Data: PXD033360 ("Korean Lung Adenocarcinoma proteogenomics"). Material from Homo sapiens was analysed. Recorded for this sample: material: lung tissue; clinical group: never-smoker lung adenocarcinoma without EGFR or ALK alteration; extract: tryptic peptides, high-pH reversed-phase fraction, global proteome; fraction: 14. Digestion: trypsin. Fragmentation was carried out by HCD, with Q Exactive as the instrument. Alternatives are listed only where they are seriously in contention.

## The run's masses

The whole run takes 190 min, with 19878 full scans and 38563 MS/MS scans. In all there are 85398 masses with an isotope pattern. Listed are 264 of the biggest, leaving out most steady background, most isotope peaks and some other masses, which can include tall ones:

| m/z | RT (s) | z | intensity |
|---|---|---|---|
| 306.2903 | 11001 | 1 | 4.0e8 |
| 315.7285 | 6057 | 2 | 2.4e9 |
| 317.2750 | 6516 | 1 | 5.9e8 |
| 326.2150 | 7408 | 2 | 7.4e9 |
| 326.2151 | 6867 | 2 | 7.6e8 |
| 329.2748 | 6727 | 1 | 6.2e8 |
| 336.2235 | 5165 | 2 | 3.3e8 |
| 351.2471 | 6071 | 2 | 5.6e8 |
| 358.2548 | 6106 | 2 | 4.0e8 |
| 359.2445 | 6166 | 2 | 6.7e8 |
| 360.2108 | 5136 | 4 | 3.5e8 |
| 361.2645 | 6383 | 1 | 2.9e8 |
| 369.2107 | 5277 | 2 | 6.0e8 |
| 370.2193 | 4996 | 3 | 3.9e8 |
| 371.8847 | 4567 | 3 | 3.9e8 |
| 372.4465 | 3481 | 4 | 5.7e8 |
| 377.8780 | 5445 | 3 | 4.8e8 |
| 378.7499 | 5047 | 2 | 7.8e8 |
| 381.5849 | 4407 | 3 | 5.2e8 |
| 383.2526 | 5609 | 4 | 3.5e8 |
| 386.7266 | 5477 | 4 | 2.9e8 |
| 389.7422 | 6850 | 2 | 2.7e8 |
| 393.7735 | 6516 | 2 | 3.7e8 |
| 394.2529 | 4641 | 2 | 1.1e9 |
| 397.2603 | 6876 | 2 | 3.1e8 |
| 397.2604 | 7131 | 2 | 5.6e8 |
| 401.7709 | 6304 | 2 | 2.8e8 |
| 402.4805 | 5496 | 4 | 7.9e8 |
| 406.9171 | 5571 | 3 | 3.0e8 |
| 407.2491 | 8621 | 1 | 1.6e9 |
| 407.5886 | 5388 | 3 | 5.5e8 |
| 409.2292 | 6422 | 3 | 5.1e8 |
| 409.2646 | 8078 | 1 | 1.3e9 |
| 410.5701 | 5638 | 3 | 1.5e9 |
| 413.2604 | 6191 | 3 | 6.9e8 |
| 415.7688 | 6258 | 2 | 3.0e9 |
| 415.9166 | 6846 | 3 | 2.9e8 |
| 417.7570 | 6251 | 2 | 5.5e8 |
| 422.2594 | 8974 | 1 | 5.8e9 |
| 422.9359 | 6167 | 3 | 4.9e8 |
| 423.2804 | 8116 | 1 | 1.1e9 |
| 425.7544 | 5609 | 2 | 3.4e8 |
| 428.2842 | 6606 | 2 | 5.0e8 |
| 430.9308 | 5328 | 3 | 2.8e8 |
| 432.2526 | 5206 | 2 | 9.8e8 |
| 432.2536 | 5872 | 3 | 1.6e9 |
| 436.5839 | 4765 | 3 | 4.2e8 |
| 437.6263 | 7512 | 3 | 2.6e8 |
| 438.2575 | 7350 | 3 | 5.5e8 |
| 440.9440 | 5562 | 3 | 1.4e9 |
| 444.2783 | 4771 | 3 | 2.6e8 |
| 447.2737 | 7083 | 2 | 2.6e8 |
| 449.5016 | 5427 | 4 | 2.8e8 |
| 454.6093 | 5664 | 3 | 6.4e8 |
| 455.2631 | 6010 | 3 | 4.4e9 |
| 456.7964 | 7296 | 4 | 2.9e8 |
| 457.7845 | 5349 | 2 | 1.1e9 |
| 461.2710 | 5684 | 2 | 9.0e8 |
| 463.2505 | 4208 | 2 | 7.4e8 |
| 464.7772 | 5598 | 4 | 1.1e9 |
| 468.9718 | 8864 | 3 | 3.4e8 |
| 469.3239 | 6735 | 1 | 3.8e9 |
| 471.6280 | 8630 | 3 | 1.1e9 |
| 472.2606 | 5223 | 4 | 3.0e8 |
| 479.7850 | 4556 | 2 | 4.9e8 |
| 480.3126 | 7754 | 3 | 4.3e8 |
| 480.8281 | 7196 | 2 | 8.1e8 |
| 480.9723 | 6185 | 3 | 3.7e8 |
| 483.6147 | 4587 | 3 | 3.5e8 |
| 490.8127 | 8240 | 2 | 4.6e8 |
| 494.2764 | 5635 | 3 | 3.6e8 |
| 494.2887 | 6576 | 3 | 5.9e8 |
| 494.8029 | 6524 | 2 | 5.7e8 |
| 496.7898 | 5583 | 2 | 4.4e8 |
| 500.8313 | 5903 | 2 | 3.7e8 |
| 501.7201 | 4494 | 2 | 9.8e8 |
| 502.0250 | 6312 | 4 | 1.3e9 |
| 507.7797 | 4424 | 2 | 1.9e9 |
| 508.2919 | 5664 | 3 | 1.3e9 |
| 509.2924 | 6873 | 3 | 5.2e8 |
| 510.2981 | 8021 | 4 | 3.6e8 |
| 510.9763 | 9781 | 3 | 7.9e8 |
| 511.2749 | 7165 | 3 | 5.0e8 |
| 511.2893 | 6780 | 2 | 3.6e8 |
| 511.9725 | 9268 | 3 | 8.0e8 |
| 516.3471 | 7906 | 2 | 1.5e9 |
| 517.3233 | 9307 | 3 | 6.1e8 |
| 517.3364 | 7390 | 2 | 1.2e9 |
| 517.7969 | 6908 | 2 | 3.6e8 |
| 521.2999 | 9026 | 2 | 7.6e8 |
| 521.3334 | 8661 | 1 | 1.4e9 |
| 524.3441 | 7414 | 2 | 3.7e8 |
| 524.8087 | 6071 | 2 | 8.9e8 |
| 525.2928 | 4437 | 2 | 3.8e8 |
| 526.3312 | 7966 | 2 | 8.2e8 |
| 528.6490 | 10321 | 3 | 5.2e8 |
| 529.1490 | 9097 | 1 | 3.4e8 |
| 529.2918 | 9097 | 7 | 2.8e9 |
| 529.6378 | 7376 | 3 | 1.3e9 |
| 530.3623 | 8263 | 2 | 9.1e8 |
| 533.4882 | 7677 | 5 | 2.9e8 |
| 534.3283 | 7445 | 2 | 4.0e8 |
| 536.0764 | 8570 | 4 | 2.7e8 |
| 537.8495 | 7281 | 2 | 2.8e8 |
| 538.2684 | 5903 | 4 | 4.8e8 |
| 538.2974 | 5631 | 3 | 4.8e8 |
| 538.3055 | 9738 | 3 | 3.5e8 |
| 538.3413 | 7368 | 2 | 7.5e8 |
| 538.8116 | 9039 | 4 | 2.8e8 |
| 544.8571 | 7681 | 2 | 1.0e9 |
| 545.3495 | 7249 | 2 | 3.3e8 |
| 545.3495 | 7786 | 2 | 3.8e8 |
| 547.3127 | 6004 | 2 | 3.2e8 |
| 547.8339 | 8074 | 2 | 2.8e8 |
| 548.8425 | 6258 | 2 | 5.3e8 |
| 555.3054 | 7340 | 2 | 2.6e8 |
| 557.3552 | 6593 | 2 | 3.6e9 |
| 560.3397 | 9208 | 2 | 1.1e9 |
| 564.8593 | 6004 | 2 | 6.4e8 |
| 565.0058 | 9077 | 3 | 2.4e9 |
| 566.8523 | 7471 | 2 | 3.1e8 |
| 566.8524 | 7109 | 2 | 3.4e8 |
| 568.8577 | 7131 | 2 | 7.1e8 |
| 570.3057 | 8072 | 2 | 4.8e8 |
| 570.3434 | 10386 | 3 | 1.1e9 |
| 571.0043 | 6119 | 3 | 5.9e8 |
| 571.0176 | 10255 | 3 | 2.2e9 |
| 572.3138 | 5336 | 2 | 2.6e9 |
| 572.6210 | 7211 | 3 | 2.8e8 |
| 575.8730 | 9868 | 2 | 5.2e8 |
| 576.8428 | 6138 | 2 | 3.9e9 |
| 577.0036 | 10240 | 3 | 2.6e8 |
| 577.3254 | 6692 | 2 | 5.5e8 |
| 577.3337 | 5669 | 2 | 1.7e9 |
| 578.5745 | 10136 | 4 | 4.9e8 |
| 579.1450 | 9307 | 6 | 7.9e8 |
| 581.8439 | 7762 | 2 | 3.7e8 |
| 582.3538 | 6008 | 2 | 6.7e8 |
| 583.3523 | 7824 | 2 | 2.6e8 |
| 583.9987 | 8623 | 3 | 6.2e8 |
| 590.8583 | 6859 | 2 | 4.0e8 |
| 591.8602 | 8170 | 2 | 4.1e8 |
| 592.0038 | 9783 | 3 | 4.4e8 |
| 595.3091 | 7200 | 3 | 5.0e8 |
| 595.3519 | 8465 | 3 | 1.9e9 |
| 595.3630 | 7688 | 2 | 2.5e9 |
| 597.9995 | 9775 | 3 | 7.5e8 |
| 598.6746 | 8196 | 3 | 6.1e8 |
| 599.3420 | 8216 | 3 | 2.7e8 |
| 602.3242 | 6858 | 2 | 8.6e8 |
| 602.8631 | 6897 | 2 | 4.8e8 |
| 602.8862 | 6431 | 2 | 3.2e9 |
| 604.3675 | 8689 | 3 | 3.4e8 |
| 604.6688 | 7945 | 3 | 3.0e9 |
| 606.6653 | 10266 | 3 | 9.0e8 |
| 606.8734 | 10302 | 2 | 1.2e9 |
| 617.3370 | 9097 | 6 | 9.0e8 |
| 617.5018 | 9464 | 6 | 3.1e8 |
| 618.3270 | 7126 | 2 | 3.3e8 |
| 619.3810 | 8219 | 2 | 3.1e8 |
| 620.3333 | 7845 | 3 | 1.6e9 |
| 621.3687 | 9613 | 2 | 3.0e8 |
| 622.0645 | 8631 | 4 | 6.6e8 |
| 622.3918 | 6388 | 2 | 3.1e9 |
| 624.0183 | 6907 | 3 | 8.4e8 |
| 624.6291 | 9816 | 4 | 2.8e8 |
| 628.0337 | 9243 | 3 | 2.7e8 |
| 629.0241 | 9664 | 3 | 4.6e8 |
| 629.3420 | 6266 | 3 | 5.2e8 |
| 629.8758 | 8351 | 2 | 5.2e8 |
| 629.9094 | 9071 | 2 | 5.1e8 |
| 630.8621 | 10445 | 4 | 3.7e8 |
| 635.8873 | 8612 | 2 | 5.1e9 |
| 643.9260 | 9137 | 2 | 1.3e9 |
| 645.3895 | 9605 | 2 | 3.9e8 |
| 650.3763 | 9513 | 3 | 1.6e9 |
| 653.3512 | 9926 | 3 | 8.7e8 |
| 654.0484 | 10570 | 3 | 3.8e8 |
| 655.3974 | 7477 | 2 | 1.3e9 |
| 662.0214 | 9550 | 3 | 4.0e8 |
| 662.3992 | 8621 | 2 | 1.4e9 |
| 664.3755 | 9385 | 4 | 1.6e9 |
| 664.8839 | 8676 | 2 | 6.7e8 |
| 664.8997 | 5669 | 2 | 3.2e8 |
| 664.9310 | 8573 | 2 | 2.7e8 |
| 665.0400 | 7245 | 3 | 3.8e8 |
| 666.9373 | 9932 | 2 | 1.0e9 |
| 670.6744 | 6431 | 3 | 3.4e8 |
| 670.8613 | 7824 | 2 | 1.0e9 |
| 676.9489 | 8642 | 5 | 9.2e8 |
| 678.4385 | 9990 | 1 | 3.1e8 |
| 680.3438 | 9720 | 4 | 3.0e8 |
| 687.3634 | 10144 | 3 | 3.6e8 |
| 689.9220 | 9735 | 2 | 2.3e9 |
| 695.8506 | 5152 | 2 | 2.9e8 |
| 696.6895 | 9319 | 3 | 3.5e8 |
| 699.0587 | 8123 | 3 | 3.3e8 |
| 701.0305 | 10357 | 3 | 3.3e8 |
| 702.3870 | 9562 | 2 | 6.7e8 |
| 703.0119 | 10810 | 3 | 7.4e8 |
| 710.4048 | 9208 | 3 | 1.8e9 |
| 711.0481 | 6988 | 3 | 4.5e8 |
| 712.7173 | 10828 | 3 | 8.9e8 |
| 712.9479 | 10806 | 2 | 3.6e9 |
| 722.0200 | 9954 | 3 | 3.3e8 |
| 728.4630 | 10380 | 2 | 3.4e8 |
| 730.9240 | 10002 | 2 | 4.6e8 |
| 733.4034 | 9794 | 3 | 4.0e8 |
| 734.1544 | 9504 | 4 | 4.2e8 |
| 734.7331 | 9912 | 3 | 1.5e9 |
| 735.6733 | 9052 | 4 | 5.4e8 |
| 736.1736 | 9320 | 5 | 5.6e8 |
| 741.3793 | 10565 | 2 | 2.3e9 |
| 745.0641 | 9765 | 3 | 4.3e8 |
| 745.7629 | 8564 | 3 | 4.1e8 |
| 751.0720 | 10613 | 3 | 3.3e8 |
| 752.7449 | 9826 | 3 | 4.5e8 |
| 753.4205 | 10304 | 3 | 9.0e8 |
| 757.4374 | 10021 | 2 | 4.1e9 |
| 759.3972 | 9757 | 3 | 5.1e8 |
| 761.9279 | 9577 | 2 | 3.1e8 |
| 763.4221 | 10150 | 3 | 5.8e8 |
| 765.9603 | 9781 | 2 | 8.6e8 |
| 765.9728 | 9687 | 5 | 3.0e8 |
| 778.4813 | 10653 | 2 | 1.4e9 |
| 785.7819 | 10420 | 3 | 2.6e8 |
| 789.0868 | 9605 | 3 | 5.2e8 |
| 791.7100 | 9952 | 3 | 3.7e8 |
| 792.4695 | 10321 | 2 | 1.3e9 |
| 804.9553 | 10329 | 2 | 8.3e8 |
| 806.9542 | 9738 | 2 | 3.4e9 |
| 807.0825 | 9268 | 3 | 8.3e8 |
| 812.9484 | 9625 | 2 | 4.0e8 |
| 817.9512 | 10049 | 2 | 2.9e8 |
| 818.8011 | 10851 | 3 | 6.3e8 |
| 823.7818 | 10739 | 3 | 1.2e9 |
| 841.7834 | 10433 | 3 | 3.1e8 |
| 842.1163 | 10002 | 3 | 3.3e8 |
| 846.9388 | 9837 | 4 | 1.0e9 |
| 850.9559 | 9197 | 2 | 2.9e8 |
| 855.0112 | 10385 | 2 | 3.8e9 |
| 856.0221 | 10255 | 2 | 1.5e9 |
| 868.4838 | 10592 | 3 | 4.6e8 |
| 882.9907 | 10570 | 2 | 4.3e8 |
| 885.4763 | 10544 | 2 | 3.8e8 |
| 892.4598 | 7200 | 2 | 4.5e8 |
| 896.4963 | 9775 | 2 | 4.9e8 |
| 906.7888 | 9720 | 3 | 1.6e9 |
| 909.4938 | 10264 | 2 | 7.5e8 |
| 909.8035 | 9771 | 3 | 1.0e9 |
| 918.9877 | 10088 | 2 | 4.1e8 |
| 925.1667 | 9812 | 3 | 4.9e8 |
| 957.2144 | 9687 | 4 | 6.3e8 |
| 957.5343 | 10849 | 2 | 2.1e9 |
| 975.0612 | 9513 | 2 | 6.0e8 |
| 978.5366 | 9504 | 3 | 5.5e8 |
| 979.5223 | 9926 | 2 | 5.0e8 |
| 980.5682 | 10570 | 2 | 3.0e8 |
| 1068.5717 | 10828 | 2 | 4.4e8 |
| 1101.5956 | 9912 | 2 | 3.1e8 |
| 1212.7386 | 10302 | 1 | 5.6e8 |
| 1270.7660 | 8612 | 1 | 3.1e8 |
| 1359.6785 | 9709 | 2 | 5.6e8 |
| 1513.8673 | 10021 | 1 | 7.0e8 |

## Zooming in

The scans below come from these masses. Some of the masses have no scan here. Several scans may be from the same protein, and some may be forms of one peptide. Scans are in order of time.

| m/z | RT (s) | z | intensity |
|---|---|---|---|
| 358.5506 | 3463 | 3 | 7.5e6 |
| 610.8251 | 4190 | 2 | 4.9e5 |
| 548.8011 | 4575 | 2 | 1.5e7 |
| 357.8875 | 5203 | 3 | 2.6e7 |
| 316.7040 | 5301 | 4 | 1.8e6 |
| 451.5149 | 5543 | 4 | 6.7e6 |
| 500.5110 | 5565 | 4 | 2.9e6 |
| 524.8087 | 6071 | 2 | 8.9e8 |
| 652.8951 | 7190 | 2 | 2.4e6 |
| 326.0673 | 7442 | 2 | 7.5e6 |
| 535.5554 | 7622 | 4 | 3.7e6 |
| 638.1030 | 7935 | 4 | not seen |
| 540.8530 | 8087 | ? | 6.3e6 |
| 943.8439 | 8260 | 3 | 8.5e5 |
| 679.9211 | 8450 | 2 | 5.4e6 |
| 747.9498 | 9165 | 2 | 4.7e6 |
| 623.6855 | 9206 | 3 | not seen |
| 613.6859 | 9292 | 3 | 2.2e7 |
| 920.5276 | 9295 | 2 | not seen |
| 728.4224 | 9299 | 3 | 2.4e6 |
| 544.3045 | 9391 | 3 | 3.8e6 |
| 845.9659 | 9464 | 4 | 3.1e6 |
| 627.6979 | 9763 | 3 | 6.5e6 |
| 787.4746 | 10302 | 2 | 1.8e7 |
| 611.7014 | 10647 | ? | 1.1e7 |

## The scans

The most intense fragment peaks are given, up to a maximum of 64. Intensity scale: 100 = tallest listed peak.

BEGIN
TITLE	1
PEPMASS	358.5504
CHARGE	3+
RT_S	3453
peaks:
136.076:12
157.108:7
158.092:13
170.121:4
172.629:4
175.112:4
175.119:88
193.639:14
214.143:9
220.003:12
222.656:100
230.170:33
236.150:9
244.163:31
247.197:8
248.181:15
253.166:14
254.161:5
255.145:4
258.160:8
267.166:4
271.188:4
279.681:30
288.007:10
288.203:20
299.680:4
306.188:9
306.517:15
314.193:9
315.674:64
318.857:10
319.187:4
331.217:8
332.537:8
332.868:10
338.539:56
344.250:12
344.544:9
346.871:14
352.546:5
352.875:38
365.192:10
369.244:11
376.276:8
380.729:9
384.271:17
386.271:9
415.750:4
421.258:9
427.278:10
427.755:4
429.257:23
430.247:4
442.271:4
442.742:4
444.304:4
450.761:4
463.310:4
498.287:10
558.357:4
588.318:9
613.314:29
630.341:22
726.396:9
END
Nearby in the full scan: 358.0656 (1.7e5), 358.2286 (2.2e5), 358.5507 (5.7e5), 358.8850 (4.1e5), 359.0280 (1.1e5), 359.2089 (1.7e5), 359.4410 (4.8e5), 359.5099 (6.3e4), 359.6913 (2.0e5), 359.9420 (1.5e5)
Call: (tmt)-TLANNRR (more likely than not, 75%)
Source protein: Metabotropic glutamate receptor 8 (GRM8, O00222), if the peptide is right
Ion assignments: 157.108 is y1-H2O+; 158.092 is y1-NH3+; 175.119 is y1+; 230.170 is whole tag; 314.193 is y2-NH3+; 315.674 is y5++; 331.217 is b1+; 352.546 is precursor-H2O+++; 352.875 is precursor-NH3+++; 444.304 is b2+; 613.314 is y5-NH3+; 630.341 is y5+; 726.396 is b5-NH3+

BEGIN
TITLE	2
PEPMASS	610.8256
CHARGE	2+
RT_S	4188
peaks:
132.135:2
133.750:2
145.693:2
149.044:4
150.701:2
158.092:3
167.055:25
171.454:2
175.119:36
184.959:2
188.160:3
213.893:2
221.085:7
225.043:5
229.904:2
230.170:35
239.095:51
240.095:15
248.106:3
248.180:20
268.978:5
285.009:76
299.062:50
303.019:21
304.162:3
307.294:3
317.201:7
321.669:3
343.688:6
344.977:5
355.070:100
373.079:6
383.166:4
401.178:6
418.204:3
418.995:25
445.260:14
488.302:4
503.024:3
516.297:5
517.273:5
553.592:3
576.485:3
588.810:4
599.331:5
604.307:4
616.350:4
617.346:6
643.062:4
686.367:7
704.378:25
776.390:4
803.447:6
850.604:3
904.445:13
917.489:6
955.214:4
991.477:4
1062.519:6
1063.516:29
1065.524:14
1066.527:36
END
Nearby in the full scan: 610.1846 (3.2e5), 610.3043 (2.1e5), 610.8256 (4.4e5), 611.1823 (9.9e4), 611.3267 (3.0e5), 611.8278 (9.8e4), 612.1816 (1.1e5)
Call: (tmt)-SQATSVNER (almost certain, 99%)
Source protein: Propionyl-CoA carboxylase beta chain, mitochondrial (PCCB, P05166)
Ion assignments: 158.092 is y1-NH3+; 175.119 is y1+; 230.170 is whole tag; 304.162 is y2+; 317.201 is b1+; 401.178 is y3-NH3+; 418.204 is y3+; 445.260 is b2+; 488.302 is a3+; 516.297 is b3+; 517.273 is y4+; 599.331 is b4-H2O+; 604.307 is y5+; 617.346 is b4+; 686.367 is b5-H2O+; 704.378 is b5+; 776.390 is y7+; 803.447 is b6+; 904.445 is y8+; 917.489 is b7+

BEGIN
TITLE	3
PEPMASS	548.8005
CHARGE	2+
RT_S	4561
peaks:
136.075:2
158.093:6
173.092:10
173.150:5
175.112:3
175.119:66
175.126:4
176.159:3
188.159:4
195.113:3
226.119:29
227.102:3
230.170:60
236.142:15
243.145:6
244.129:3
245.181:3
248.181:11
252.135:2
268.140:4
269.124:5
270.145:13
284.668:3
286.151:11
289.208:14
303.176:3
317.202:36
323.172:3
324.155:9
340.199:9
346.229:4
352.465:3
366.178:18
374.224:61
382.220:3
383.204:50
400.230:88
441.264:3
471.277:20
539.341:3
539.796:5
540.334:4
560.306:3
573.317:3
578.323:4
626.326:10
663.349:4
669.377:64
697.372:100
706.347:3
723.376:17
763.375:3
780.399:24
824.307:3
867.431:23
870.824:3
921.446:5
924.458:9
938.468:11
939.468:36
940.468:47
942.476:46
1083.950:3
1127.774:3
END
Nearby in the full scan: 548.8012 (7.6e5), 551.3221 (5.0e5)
Call: (tmt)-SGPPEPQR (almost certain, 99%)
Source protein: WAS/WASL-interacting protein family member 1 (WIPF1, O43516)
Ion assignments: 158.093 is y1-NH3+; 175.119 is y1+; 195.113 is int PP; 226.119 is int PQ; 227.102 is int PE; 230.170 is whole tag; 252.135 is int GPP; 286.151 is y2-NH3+; 289.208 is a1+; 303.176 is y2+; 317.202 is b1+; 324.155 is int PPE; 346.229 is a2+; 374.224 is b2+; 382.220 is y3-H2O+; 383.204 is y3-NH3+; 400.230 is y3+; 471.277 is b3+; 539.796 is precursor-H2O++; 626.326 is y5+; 669.377 is a5+; 697.372 is b5+; 706.347 is y6-NH3+; 723.376 is y6+; 763.375 is y7-NH3+; 780.399 is y7+

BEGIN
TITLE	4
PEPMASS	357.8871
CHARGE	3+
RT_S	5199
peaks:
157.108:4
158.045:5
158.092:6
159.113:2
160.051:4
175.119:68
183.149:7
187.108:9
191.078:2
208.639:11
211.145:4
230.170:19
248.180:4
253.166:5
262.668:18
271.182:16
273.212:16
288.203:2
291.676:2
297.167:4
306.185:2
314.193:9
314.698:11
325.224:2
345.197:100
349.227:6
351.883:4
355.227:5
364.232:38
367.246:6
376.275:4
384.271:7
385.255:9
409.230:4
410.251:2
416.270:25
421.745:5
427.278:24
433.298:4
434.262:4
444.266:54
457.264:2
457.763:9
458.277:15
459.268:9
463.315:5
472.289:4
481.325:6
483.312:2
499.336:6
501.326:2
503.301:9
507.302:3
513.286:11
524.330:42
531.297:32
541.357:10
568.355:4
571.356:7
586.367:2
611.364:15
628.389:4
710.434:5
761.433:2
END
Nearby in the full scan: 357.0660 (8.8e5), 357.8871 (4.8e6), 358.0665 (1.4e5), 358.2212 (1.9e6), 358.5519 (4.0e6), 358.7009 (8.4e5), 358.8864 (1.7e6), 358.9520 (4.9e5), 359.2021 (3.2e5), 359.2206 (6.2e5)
Call: (tmt)-DVSPLRR (highly likely, 95%)
Source protein: Small ribosomal subunit protein uS7 (RPS5, P46782)
Ion assignments: 157.108 is y1-H2O+; 158.092 is y1-NH3+; 159.113 is int VS-CO; 175.119 is y1+; 183.149 is int PL-CO; 187.108 is int VS; 211.145 is int PL; 230.170 is whole tag; 262.668 is y4-NH3++; 271.182 is y4++; 306.185 is y5-NH3++; 314.193 is y2-NH3+; 314.698 is y5++; 345.197 is b1+; 351.883 is precursor-H2O+++; 355.227 is y6-H2O++; 364.232 is y6++; 367.246 is int PLR; 416.270 is a2+; 427.278 is y3-NH3+; 444.266 is b2+; 503.301 is a3+; 513.286 is b3-H2O+; 524.330 is y4-NH3+; 531.297 is b3+; 541.357 is y4+; 611.364 is y5-NH3+; 628.389 is y5+; 710.434 is y6-NH3+

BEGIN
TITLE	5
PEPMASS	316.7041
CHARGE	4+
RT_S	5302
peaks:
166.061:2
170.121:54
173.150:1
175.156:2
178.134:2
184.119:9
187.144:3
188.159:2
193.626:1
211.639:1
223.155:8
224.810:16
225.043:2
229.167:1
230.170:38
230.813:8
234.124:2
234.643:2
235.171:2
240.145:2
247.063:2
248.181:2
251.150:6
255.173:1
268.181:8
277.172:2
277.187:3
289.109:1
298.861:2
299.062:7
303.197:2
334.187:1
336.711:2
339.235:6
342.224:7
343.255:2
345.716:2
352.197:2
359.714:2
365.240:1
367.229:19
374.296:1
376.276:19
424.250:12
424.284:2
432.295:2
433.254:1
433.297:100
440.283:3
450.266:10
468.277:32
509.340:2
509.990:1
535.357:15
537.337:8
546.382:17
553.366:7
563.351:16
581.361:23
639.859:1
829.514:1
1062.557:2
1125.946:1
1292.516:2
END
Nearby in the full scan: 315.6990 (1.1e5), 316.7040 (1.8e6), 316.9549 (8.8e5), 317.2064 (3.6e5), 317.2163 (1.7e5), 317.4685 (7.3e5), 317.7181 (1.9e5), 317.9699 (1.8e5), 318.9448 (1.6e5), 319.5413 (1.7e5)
Call: (tmt)-HTIHIGK(tmt) (almost certain, 99%)
Source protein: Cdc42 effector protein 3 (CDC42EP3, Q9UKI2)
Ion assignments: 184.119 is b1++; 223.155 is int IH-CO; 230.170 is whole tag; 234.643 is b2++; 240.145 is b4+++; 251.150 is int IH; 334.187 is int TIH-H2O; 339.235 is a1+; 342.224 is y4++; 352.197 is int TIH; 359.714 is b4++; 367.229 is b1+; 376.276 is y1+; 433.297 is y2+; 440.283 is a2+; 450.266 is b2-H2O+; 468.277 is b2+; 546.382 is y3+; 553.366 is a3+; 563.351 is b3-H2O+; 581.361 is b3+

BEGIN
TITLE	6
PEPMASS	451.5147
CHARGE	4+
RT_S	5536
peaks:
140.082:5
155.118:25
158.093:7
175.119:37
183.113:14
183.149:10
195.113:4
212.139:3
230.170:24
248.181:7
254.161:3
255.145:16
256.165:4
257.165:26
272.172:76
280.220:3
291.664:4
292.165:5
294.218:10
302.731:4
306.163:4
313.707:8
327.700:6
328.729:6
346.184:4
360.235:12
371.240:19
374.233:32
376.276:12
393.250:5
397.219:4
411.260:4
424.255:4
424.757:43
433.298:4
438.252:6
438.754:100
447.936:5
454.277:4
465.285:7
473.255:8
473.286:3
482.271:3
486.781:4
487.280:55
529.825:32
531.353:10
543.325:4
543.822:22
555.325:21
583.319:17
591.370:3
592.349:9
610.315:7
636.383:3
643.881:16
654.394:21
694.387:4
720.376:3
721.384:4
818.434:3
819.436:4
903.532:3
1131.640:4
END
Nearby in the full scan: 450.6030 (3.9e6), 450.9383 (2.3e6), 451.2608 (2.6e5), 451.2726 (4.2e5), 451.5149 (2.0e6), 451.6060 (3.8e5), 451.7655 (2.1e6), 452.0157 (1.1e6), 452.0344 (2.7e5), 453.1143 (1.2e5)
Call: (tmt)-K(tmt)C(cam)EPIIMTVPR selected as M+1 (almost certain, 99%)
Source protein: Coronin-1C (CORO1C, Q9ULV4) (or a close relative)
Ion assignments: 158.093 is y1-NH3+; 175.119 is y1+; 230.170 is whole tag; 254.161 is y2-H2O+; 255.145 is y2-NH3+; 272.172 is y2+; 294.218 is b1++; 371.240 is y3+; 374.233 is b2++; 438.754 is b3++; 454.277 is y4-H2O+; 487.280 is b4++; 543.822 is b5++

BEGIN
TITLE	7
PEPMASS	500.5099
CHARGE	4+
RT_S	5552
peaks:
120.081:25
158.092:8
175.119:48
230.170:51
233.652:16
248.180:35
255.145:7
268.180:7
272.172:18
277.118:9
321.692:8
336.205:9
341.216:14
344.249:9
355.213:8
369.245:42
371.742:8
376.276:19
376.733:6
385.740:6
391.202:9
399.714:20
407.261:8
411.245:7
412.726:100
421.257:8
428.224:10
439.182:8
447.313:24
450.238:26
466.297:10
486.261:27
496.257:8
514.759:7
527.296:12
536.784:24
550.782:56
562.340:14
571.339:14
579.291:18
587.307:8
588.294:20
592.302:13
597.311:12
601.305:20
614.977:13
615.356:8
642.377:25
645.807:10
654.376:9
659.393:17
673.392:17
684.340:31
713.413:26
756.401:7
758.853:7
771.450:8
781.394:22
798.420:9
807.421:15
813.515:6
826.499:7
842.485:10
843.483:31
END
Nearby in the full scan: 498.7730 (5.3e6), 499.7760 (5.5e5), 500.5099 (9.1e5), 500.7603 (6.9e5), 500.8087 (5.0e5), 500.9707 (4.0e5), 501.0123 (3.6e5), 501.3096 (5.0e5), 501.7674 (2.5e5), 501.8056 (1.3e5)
Call: (tmt)-RPPEDFETPSGERPR (almost certain, 99%)
Source protein: General transcription factor 3C polypeptide 2 (GTF3C2, Q8WUA4)
Ion assignments: 120.081 is immonium F; 158.092 is y1-NH3+; 175.119 is y1+; 230.170 is whole tag; 233.652 is b2-NH3++; 255.145 is y2-NH3+; 272.172 is y2+; 277.118 is int FE; 355.213 is b4++; 391.202 is y7-NH3++; 399.714 is y7++; 411.245 is y3-NH3+; 412.726 is b5++; 439.182 is int PPED; 450.238 is y8++; 466.297 is b2-NH3+; 486.261 is b6++; 496.257 is precursor-NH3++++; 514.759 is y9++; 550.782 is b7++; 579.291 is y10-H2O++; 588.294 is y10++; 592.302 is b8-H2O++; 597.311 is y5-NH3+; 601.305 is b8++; 645.807 is y11++; 684.340 is y6-NH3+; 758.853 is y13++; 781.394 is y7-NH3+; 798.420 is y7+; 807.421 is b5-NH3+

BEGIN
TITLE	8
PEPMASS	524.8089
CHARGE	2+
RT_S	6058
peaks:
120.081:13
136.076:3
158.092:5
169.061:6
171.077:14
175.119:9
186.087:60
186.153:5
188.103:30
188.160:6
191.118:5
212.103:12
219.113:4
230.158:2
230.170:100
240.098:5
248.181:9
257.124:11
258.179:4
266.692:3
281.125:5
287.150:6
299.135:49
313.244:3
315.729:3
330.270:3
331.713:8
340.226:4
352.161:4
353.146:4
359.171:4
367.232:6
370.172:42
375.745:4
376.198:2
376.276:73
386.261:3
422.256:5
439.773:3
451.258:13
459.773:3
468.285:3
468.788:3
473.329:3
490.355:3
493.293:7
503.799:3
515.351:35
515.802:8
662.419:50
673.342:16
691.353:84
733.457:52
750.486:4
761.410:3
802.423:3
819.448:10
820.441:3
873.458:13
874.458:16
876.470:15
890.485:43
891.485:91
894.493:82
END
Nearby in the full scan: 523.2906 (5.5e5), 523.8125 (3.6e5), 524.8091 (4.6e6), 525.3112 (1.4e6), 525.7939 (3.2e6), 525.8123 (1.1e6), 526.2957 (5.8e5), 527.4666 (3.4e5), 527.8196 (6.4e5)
Call: (ac)-AGQAFRK(tmt) (almost certain, 99%)
Source protein: 10 kDa heat shock protein, mitochondrial (HSPE1, P61604)
Ion assignments: 120.081 is immonium F; 171.077 is b2+; 230.170 is whole tag; 257.124 is int GQA; 281.125 is b3-H2O+; 299.135 is b3+; 352.161 is b4-H2O+; 353.146 is b4-NH3+; 367.232 is y4-NH3++; 370.172 is b4+; 375.745 is y4++; 376.276 is y1+; 439.773 is y5++; 459.773 is y6-NH3++; 468.285 is y6++; 468.788 is y6++ M+1; 515.351 is y2-NH3+; 515.802 is precursor-H2O++; 662.419 is y3-NH3+; 673.342 is b6+; 733.457 is y4-NH3+; 750.486 is y4+

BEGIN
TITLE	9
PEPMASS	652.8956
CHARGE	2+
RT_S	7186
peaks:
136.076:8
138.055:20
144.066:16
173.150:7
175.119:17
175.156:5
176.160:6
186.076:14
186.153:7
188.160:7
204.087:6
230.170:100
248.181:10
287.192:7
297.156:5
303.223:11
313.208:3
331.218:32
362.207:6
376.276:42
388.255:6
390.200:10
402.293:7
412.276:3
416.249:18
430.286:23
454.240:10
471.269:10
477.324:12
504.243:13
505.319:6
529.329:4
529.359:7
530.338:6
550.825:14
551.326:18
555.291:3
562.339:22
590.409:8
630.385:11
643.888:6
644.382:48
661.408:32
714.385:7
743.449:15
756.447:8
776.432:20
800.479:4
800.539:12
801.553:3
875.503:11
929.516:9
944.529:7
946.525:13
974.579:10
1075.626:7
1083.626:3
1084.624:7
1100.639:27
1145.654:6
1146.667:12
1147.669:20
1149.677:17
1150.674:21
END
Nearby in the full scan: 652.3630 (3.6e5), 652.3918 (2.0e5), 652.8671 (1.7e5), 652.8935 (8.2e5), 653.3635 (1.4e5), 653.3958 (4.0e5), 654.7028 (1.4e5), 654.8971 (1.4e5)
Call: (tmt)-TVVDVGEK(tmt) (almost certain, 99%)
Source protein: Tetratricopeptide repeat protein 7B (TTC7B, Q86TV6)
Ion assignments: 230.170 is whole tag; 303.223 is a1+; 331.218 is b1+; 376.276 is y1+; 402.293 is a2+; 412.276 is b2-H2O+; 430.286 is b2+; 505.319 is y2+; 529.359 is b3+; 562.339 is y3+; 643.888 is precursor-H2O++; 644.382 is b4+; 661.408 is y4+; 743.449 is b5+; 776.432 is y5+; 800.479 is b6+; 875.503 is y6+; 929.516 is b7+; 974.579 is y7+

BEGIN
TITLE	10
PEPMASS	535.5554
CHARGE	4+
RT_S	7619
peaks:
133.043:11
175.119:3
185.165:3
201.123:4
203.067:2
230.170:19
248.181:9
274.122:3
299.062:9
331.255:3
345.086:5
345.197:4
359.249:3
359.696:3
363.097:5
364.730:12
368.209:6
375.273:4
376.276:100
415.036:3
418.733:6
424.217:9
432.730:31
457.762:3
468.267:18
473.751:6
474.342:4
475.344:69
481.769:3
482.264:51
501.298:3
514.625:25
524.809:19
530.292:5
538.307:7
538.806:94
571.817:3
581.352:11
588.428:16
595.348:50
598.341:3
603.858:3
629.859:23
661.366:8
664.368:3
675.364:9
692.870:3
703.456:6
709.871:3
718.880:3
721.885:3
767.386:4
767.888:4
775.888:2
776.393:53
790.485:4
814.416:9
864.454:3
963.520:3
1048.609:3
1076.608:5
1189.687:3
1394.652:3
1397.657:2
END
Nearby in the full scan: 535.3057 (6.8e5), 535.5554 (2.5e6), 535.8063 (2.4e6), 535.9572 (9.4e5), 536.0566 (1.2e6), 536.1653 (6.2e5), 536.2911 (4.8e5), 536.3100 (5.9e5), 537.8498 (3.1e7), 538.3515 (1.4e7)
Call: (tmt)-DRPHEVLLC(cam)SDLVK(tmt) (almost certain, 99%)
Source protein: MICOS complex subunit MIC25 (CHCHD6, Q9BRQ6)
Ion assignments: 133.043 is immonium C(cam); 203.067 is int SD; 230.170 is whole tag; 274.122 is int LC(cam); 345.086 is int C(cam)SD-H2O; 345.197 is b1+; 359.249 is y1-NH3+; 359.696 is b4-NH3++; 363.097 is int C(cam)SD; 368.209 is b4++; 376.276 is y1+; 424.217 is b5-NH3++; 432.730 is b5++; 473.751 is b6-NH3++; 475.344 is y2+; 482.264 is b6++; 501.298 is b2+; 514.625 is y11+++; 530.292 is b7-NH3++; 538.806 is b7++; 588.428 is y3+; 595.348 is b8++; 675.364 is b9++; 703.456 is y4+; 709.871 is b10-H2O++; 718.880 is b10++; 767.386 is b11-H2O++; 767.888 is b11-H2O++ M+1; 776.393 is b11++; 790.485 is y5+; 864.454 is b5+; 963.520 is b6+; 1048.609 is a7+; 1076.608 is b7+; 1189.687 is b8+

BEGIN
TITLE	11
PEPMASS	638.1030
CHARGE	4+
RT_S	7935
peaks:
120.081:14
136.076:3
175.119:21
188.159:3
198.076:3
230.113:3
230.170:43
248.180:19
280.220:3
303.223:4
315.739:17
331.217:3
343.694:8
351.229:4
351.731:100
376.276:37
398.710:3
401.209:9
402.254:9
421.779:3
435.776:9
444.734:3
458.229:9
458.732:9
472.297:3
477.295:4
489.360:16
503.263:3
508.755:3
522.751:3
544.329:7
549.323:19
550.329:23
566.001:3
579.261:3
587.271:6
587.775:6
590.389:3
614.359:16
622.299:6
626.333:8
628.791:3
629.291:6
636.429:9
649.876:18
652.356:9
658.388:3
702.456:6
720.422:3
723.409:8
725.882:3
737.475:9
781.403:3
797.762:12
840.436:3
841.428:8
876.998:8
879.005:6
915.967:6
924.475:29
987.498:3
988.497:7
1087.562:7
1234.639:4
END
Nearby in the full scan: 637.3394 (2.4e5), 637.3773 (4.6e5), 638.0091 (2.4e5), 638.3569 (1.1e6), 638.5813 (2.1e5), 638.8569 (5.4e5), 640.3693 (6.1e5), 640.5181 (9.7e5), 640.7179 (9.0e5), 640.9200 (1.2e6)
Call: (tmt)-K(tmt)DPATQQAFVFGQNLRDR (highly likely, 90%)
Source protein: Ran-binding protein 3 (RANBP3, Q9H6Z4)
Ion assignments: 120.081 is immonium F; 175.119 is y1+; 230.113 is int TQ; 230.170 is whole tag; 351.731 is b2++; 435.776 is b4++; 477.295 is b5-H2O++; 503.263 is y8++; 550.329 is b6++; 614.359 is b7++; 626.333 is y10++; 649.876 is b8++; 702.456 is b2+; 723.409 is b9++; 725.882 is y12++; 781.403 is y13-NH3++; 840.436 is y14++; 841.428 is y7-NH3+; 915.967 is y16-NH3++; 924.475 is y16++; 988.497 is y8-NH3+; 1087.562 is y9-NH3+; 1234.639 is y10-NH3+

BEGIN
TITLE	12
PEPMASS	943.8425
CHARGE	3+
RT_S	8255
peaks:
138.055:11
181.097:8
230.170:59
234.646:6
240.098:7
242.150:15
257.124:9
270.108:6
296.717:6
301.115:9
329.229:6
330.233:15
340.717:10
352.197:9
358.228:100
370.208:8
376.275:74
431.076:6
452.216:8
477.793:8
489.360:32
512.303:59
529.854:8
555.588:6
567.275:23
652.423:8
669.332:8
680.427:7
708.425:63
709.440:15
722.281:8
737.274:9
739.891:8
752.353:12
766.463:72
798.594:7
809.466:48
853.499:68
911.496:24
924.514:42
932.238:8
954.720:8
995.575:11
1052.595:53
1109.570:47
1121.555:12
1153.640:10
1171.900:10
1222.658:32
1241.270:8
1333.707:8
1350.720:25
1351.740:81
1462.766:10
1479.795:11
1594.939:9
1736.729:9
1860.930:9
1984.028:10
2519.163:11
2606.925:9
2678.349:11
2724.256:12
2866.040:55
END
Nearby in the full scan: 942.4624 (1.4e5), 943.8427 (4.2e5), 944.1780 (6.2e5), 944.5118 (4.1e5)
Call: (tmt)-QPGPVTN(deam)GQLQQPTTGAASGGYIK(tmt) (highly likely, 95%)
Source protein: Synaptosomal-associated protein 23 (SNAP23, O00161)
Ion assignments: 230.170 is whole tag; 242.150 is int QL; 257.124 is int QQ; 301.115 is int N(deam)GQ; 330.233 is a1+; 358.228 is b1+; 370.208 is int QLQ; 376.275 is y1+; 489.360 is y2+; 512.303 is b3+; 567.275 is int PGPVTN(deam); 652.423 is y3+; 680.427 is a5+; 708.425 is b5+; 709.440 is y4+; 766.463 is y5+; 809.466 is b6+; 853.499 is y6+; 995.575 is y8+; 1052.595 is y9+; 1109.570 is b9+; 1153.640 is y10+; 1222.658 is b10+; 1333.707 is b11-NH3+; 1350.720 is b11+; 1351.740 is y12+; 1462.766 is y13-NH3+; 1479.795 is y13+

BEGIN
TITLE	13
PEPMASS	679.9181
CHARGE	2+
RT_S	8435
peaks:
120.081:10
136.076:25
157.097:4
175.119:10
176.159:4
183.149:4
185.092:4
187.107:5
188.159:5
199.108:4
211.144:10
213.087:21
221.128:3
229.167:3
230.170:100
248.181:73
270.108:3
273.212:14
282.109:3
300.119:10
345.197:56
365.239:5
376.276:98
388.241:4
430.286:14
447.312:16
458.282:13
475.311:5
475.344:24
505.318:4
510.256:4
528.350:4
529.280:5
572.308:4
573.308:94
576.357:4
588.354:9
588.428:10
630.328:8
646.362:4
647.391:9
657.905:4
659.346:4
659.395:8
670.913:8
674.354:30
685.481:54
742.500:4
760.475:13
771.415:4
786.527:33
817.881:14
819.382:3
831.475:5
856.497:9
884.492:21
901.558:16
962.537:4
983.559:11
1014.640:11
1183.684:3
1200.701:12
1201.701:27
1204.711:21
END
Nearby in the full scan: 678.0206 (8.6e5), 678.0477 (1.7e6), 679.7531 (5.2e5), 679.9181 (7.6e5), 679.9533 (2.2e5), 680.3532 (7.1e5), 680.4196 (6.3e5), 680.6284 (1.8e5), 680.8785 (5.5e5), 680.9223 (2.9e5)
Call: (tmt)-DIDTPLVK(tmt) (almost certain, 99%)
Source protein: Phosphatidate phosphatase LPIN2 (LPIN2, Q92539)
Ion assignments: 183.149 is int PL-CO; 199.108 is int TP; 211.144 is int PL; 230.170 is whole tag; 345.197 is b1+; 376.276 is y1+; 430.286 is a2+; 458.282 is b2+; 475.344 is y2+; 573.308 is b3+; 588.428 is y3+; 646.362 is a4+; 670.913 is precursor-H2O++; 674.354 is b4+; 685.481 is y4+; 771.415 is b5+; 786.527 is y5+; 856.497 is a6+; 884.492 is b6+; 901.558 is y6+; 983.559 is b7+; 1014.640 is y7+

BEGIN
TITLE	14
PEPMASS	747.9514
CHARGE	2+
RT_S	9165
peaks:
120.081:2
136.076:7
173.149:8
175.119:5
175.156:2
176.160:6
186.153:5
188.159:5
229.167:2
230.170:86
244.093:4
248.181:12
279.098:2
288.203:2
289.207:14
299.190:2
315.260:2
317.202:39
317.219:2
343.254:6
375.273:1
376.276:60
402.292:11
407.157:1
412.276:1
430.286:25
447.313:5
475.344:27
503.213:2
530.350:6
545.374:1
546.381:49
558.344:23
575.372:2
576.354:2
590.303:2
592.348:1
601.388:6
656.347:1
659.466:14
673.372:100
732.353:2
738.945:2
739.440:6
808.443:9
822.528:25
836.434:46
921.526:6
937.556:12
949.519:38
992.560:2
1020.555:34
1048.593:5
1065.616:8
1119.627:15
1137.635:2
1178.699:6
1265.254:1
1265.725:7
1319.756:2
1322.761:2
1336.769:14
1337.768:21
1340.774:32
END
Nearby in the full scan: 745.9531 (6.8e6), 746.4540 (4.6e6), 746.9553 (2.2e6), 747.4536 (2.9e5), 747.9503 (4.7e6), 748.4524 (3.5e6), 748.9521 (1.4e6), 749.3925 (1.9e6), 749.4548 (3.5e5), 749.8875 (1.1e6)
Call: (tmt)-SLQDYIAVK(tmt) (almost certain, 99%)
Source protein: Small ribosomal subunit protein uS7 (RPS5, P46782)
Ion assignments: 136.076 is immonium Y; 230.170 is whole tag; 244.093 is int QD; 279.098 is int DY; 289.207 is a1+; 317.202 is b1+; 376.276 is y1+; 402.292 is a2+; 407.157 is int QDY; 412.276 is b2-H2O+; 430.286 is b2+; 475.344 is y2+; 530.350 is a3+; 546.381 is y3+; 558.344 is b3+; 656.347 is b4-NH3+; 659.466 is y4+; 673.372 is b4+; 738.945 is precursor-H2O++; 739.440 is precursor-NH3++; 808.443 is a5+; 822.528 is y5+; 836.434 is b5+; 921.526 is a6+; 937.556 is y6+; 949.519 is b6+; 992.560 is a7+; 1020.555 is b7+; 1048.593 is y7-NH3+; 1065.616 is y7+; 1119.627 is b8+; 1178.699 is y8+

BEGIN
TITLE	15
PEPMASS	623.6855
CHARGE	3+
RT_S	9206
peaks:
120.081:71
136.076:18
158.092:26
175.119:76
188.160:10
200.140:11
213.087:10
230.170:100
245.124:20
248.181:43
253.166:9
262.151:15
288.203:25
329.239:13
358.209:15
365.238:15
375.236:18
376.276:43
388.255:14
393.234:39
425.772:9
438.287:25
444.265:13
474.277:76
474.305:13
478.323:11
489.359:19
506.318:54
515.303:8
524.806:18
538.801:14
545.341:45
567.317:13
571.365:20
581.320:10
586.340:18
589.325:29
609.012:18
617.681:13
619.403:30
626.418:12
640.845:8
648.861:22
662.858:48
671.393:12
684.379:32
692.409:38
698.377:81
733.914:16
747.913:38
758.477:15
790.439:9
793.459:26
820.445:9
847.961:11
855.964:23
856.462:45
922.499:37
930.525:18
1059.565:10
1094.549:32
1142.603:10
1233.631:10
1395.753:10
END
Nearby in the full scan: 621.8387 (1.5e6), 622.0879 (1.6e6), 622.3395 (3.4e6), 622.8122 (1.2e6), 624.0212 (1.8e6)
Call: (tmt)-YILRGDETFAVLSR (almost certain, 99%)
Source protein: 5'-nucleotidase domain-containing protein 2 (NT5DC2, Q9H857)
Ion assignments: 120.081 is immonium F; 136.076 is immonium Y; 158.092 is y1-NH3+; 175.119 is y1+; 230.170 is whole tag; 245.124 is y2-NH3+; 262.151 is y2+; 358.209 is y3-NH3+; 365.238 is a1+; 375.236 is y3+; 388.255 is b4++; 393.234 is b1+; 474.277 is b6++; 474.305 is y4+; 478.323 is a2+; 506.318 is b2+; 538.801 is b7++; 545.341 is y5+; 589.325 is b8++; 617.681 is precursor-H2O+++; 619.403 is b3+; 662.858 is b9++; 692.409 is y6+; 698.377 is b10++; 747.913 is b11++; 758.477 is b4-NH3+; 793.459 is y7+; 922.499 is y8+; 930.525 is b6-NH3+; 1059.565 is b7-NH3+; 1094.549 is y10+; 1233.631 is y11-NH3+; 1395.753 is b10+

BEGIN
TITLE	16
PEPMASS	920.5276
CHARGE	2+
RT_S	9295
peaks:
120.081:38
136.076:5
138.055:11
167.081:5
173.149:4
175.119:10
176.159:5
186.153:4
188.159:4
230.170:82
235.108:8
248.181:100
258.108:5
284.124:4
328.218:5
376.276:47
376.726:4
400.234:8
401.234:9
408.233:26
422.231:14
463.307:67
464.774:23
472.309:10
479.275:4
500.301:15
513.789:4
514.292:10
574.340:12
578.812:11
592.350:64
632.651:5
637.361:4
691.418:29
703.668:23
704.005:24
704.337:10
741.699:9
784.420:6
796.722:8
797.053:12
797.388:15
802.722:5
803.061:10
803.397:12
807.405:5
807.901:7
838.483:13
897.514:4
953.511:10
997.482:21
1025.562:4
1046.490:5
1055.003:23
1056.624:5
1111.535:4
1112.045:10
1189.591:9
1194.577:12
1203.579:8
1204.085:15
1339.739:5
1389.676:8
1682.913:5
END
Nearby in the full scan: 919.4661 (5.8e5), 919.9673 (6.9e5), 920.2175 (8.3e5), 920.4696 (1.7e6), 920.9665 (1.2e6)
Call: (tmt)-NGVHFLQLELINGR selected as M+1 (more likely than not, 80%)
Source protein: Guanine nucleotide-exchange factor SEC12 (PREB, Q9HCU5), if the peptide is right
Ion assignments: 120.081 is immonium F; 175.119 is y1+; 230.170 is whole tag; 401.234 is b2+; 472.309 is a3+; 500.301 is b3+; 637.361 is b4+; 784.420 is b5+; 897.514 is b6+; 1025.562 is b7+; 1339.739 is y11+

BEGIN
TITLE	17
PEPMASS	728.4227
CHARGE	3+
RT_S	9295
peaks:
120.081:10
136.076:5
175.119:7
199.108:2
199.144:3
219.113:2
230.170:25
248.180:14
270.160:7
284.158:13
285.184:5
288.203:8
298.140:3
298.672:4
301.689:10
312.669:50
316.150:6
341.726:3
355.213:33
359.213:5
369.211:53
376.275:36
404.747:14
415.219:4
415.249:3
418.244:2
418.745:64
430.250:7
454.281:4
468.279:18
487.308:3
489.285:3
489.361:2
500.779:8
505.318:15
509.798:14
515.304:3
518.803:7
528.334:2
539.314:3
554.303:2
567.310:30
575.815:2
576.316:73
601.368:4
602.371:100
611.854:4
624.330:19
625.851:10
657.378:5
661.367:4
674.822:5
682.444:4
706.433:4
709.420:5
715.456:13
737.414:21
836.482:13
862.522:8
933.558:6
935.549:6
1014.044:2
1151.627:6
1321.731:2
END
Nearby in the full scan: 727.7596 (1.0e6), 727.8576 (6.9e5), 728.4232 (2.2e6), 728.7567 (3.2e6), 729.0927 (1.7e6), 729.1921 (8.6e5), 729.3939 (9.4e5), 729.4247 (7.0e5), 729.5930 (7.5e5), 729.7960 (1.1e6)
Call: (tmt)-EAHGIVVTDVAFLPEK(tmt) (almost certain, 99%)
Source protein: Guanine nucleotide-exchange factor SEC12 (PREB, Q9HCU5)
Ion assignments: 120.081 is immonium F; 199.144 is int VV; 219.113 is int AF; 230.170 is whole tag; 284.158 is b3++; 298.140 is int VTD-H2O; 301.689 is y3++; 312.669 is b4++; 316.150 is int VTD; 359.213 is b1+; 369.211 is b5++; 376.275 is y1+; 415.219 is int VVTD; 418.745 is b6++; 430.250 is b2+; 468.279 is b7++; 487.308 is y2-H2O+; 505.318 is y2+; 509.798 is b8-H2O++; 518.803 is b8++; 539.314 is a3+; 567.310 is b3+; 576.316 is b9++; 602.371 is y3+; 624.330 is b4+; 625.851 is b10++; 661.367 is b11++; 709.420 is a5+; 715.456 is y4+; 737.414 is b5+; 836.482 is b6+; 862.522 is y5+; 933.558 is y6+; 935.549 is b7+; 1151.627 is b9+; 1321.731 is b11+

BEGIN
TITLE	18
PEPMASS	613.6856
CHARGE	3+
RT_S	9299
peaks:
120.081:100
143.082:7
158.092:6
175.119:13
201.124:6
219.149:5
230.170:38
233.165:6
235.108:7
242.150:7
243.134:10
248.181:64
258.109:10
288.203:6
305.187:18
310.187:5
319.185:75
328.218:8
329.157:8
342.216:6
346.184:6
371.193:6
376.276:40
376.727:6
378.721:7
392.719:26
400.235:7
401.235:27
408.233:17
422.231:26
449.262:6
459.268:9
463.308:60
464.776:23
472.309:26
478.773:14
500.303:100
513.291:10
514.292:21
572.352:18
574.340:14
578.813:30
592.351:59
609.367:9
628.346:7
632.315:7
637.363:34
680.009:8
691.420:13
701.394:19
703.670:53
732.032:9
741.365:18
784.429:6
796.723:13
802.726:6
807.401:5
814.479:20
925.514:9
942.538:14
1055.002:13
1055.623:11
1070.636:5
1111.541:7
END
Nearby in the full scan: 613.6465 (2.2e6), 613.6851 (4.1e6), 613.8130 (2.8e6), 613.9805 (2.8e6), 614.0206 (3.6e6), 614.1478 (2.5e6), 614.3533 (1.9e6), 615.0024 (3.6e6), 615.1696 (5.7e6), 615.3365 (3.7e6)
Call: (tmt)-NGVHFLQLELINGR (almost certain, 99%)
Source protein: Guanine nucleotide-exchange factor SEC12 (PREB, Q9HCU5)
Ion assignments: 120.081 is immonium F; 158.092 is y1-NH3+; 175.119 is y1+; 230.170 is whole tag; 242.150 is int LQ; 243.134 is int LE; 319.185 is b4++; 329.157 is y3-NH3+; 346.184 is y3+; 371.193 is int QLE; 392.719 is b5++; 401.235 is b2+; 449.262 is b6++; 459.268 is y4+; 472.309 is a3+; 500.303 is b3+; 513.291 is b7++; 572.352 is y5+; 609.367 is a4+; 637.363 is b4+; 701.394 is y6+; 784.429 is b5+; 814.479 is y7+; 925.514 is y8-NH3+; 942.538 is y8+; 1055.623 is y9+

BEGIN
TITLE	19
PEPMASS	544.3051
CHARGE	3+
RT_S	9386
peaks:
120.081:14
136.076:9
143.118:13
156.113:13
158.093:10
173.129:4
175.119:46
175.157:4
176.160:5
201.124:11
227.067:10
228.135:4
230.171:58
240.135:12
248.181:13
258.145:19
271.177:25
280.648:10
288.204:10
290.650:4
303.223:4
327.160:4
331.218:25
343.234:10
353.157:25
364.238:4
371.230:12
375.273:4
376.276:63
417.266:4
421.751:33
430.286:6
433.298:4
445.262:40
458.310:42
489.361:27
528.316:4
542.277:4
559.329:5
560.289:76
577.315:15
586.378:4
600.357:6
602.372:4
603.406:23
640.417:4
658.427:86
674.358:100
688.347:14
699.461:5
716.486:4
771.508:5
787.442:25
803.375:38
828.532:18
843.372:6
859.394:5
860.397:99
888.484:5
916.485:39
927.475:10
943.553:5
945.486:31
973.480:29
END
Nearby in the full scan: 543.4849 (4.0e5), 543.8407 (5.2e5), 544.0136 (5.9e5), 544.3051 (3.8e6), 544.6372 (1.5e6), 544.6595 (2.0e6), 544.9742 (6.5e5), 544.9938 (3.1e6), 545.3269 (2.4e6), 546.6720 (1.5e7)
Call: (tmt)-TNDQDGLISGILR (almost certain, 99%)
Source protein: TBC1 domain family member 15 (TBC1D15, Q8TC07)
Ion assignments: 158.093 is y1-NH3+; 173.129 is int IS-CO; 175.119 is y1+; 201.124 is int IS; 230.171 is whole tag; 240.135 is int ISG-H2O; 258.145 is int ISG; 271.177 is y2-NH3+; 288.204 is y2+; 303.223 is a1+; 331.218 is b1+; 371.230 is int GLIS; 417.266 is a2+; 445.262 is b2+; 458.310 is y4+; 528.316 is y5-NH3+; 542.277 is b3-H2O+; 560.289 is b3+; 640.417 is y6-H2O+; 658.427 is y6+; 688.347 is b4+; 771.508 is y7+; 803.375 is b5+; 828.532 is y8+; 843.372 is b6-NH3+; 860.397 is b6+; 943.553 is y9+; 945.486 is a7+; 973.480 is b7+

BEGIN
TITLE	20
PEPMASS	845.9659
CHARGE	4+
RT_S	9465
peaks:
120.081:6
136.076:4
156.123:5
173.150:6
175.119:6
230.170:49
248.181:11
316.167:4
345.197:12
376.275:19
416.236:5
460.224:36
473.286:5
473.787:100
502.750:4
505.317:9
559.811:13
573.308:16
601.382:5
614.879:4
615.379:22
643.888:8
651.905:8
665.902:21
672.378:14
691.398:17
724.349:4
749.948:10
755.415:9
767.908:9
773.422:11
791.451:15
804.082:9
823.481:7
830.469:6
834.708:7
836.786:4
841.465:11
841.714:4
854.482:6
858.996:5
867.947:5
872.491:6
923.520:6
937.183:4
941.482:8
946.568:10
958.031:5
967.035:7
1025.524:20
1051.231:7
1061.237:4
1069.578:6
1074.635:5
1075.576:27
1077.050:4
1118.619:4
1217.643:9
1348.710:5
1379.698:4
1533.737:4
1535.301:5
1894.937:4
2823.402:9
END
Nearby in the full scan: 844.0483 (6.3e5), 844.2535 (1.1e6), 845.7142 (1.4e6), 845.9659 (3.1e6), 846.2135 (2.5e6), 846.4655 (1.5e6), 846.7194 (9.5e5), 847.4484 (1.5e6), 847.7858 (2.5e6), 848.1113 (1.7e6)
Call: (tmt)-DDLVTVK(tmt)TPAFAESVTEGDVRWEK(tmt) selected as M+1 (almost certain, 99%)
Source protein: Dihydrolipoyllysine-residue succinyltransferase component of 2-oxoglutarate dehydrogenase complex, mitochondrial (DLST, P36957)
Ion assignments: 120.081 is immonium F; 230.170 is whole tag; 316.167 is int PAF; 345.197 is b1+; 376.275 is y1+; 460.224 is b2+; 473.787 is y5++; 505.317 is y2+; 559.811 is y7++; 573.308 is b3+; 615.379 is b7++; 665.902 is b8++; 672.378 is b4+; 691.398 is y3+; 749.948 is b10++; 755.415 is b5-H2O+; 767.908 is y11++; 773.422 is b5+; 823.481 is b11++; 830.469 is y4-NH3+; 836.786 is y18+++; 841.465 is precursor-NH3++++; 841.714 is precursor-NH3++++ M+1; 854.482 is b6-H2O+; 858.996 is b12++; 867.947 is y13++; 872.491 is b6+; 923.520 is b13++; 941.482 is y14++; 946.568 is y5+; 958.031 is b14-H2O++; 967.035 is b14++; 1025.524 is y16++; 1118.619 is y7+; 1217.643 is b19++; 1348.710 is y9+

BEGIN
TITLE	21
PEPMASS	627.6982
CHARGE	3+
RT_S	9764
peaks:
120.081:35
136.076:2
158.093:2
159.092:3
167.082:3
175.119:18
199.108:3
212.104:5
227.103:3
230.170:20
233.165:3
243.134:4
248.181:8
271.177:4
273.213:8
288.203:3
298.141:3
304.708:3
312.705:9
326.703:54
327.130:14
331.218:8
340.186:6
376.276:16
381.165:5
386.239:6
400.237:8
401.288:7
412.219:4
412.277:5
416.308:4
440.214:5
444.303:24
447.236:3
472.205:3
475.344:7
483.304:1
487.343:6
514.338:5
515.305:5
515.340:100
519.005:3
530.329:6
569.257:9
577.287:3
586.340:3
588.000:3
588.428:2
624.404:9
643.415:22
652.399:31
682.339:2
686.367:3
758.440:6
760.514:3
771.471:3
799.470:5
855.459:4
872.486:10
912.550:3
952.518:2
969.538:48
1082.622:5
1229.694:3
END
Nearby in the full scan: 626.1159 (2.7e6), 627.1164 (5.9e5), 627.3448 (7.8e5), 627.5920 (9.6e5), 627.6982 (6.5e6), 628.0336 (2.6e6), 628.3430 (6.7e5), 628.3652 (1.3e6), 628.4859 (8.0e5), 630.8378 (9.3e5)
Call: (tmt)-TIAHFLPNDLEILR (almost certain, 99%)
Source protein: Zinc finger protein 654 (ZNF654, Q8IZM8)
Ion assignments: 120.081 is immonium F; 158.093 is y1-NH3+; 175.119 is y1+; 212.104 is int PN; 230.170 is whole tag; 243.134 is int LE; 271.177 is y2-NH3+; 288.203 is y2+; 326.703 is b4++; 327.130 is int PND; 331.218 is b1+; 400.237 is b5++; 401.288 is y3+; 416.308 is a2+; 440.214 is int LPND; 444.303 is b2+; 472.205 is int NDLE; 487.343 is a3+; 515.340 is b3+; 530.329 is y4+; 569.257 is int PNDLE; 624.404 is a4+; 643.415 is y5+; 652.399 is b4+; 682.339 is int PNDLEI; 758.440 is y6+; 771.471 is a5+; 799.470 is b5+; 855.459 is y7-NH3+; 872.486 is y7+; 912.550 is b6+; 952.518 is y8-NH3+; 969.538 is y8+; 1082.622 is y9+; 1229.694 is y10+

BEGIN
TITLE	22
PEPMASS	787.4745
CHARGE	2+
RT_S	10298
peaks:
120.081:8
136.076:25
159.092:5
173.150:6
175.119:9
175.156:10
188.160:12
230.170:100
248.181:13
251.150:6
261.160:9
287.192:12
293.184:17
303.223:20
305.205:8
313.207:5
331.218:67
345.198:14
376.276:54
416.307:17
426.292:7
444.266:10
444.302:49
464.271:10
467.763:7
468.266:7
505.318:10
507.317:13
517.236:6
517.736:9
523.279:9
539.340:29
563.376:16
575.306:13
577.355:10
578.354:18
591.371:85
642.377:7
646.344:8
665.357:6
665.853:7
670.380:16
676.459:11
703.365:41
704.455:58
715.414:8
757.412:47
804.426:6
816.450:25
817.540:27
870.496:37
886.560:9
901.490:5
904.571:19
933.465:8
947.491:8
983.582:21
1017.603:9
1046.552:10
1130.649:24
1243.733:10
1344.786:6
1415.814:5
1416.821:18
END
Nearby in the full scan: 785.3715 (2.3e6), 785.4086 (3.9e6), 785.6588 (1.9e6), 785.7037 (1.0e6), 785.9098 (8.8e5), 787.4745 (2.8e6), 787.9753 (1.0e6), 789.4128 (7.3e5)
Call: (tmt)-TIFIISMYK(tmt) (almost certain, 99%)
Source protein: Interleukin-18 (IL18, Q14116)
Ion assignments: 120.081 is immonium F; 136.076 is immonium Y; 230.170 is whole tag; 261.160 is int IF; 303.223 is a1+; 331.218 is b1+; 376.276 is y1+; 416.307 is a2+; 426.292 is b2-H2O+; 444.302 is b2+; 539.340 is y2+; 563.376 is a3+; 591.371 is b3+; 670.380 is y3+; 676.459 is a4+; 704.455 is b4+; 757.412 is y4+; 817.540 is b5+; 870.496 is y5+; 886.560 is b6-H2O+; 904.571 is b6+; 983.582 is y6+; 1017.603 is b7-H2O+; 1130.649 is y7+; 1243.733 is y8+

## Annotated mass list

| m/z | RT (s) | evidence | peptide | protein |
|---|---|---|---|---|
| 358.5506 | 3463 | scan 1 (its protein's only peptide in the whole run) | (tmt)-TLANNRR (uncertain) | GRM8, if the peptide is right (rests on one peptide) |
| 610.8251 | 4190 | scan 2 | (tmt)-SQATSVNER | PCCB |
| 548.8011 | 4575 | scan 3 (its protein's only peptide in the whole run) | (tmt)-SGPPEPQR | WIPF1 (rests on one peptide) |
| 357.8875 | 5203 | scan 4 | (tmt)-DVSPLRR | RPS5 |
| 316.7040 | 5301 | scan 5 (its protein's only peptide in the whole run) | (tmt)-HTIHIGK(tmt) | CDC42EP3 (rests on one peptide) |
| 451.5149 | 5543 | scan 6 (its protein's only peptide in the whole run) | (tmt)-K(tmt)C(cam)EPIIMTVPR selected as M+1 | CORO1C (or a close relative) (rests on one peptide) |
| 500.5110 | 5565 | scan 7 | (tmt)-RPPEDFETPSGERPR | GTF3C2 |
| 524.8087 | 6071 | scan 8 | (ac)-AGQAFRK(tmt) | HSPE1 |
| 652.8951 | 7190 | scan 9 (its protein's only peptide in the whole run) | (tmt)-TVVDVGEK(tmt) | TTC7B (rests on one peptide) |
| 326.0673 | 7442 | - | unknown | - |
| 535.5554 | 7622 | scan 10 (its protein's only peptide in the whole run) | (tmt)-DRPHEVLLC(cam)SDLVK(tmt) | CHCHD6 (rests on one peptide) |
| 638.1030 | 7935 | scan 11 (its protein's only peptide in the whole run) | (tmt)-K(tmt)DPATQQAFVFGQNLRDR | RANBP3 (rests on one peptide) |
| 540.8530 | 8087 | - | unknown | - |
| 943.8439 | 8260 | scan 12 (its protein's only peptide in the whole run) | (tmt)-QPGPVTN(deam)GQLQQPTTGAASGGYIK(tmt) | SNAP23 (rests on one peptide) |
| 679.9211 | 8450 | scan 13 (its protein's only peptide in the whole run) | (tmt)-DIDTPLVK(tmt) | LPIN2 (rests on one peptide) |
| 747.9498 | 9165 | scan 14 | (tmt)-SLQDYIAVK(tmt) | RPS5 |
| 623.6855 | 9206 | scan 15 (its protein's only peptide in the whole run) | (tmt)-YILRGDETFAVLSR | NT5DC2 (rests on one peptide) |
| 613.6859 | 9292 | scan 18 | (tmt)-NGVHFLQLELINGR | PREB |
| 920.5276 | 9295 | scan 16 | (tmt)-NGVHFLQLELINGR selected as M+1 (uncertain) | PREB, if the peptide is right |
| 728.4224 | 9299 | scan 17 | (tmt)-EAHGIVVTDVAFLPEK(tmt) | PREB |
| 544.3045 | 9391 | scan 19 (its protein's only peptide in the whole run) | (tmt)-TNDQDGLISGILR | TBC1D15 (rests on one peptide) |
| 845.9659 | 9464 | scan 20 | (tmt)-DDLVTVK(tmt)TPAFAESVTEGDVRWEK(tmt) selected as M+1 | DLST |
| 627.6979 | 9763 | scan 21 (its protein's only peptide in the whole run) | (tmt)-TIAHFLPNDLEILR | ZNF654 (rests on one peptide) |
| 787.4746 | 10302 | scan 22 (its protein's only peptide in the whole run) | (tmt)-TIFIISMYK(tmt) | IL18 (rests on one peptide) |
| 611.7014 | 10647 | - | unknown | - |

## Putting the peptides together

- Scans 4 and 14: 2 peptides of Small ribosomal subunit protein uS7 (RPS5, P46782). These scans cover residues 34-42 and 140-146 of its 204 residues.
- Scans 17 and 18: 2 peptides of Guanine nucleotide-exchange factor SEC12 (PREB, Q9HCU5). These scans cover residues 43-56 and 340-355 of its 417 residues. Scan 16 may belong here too.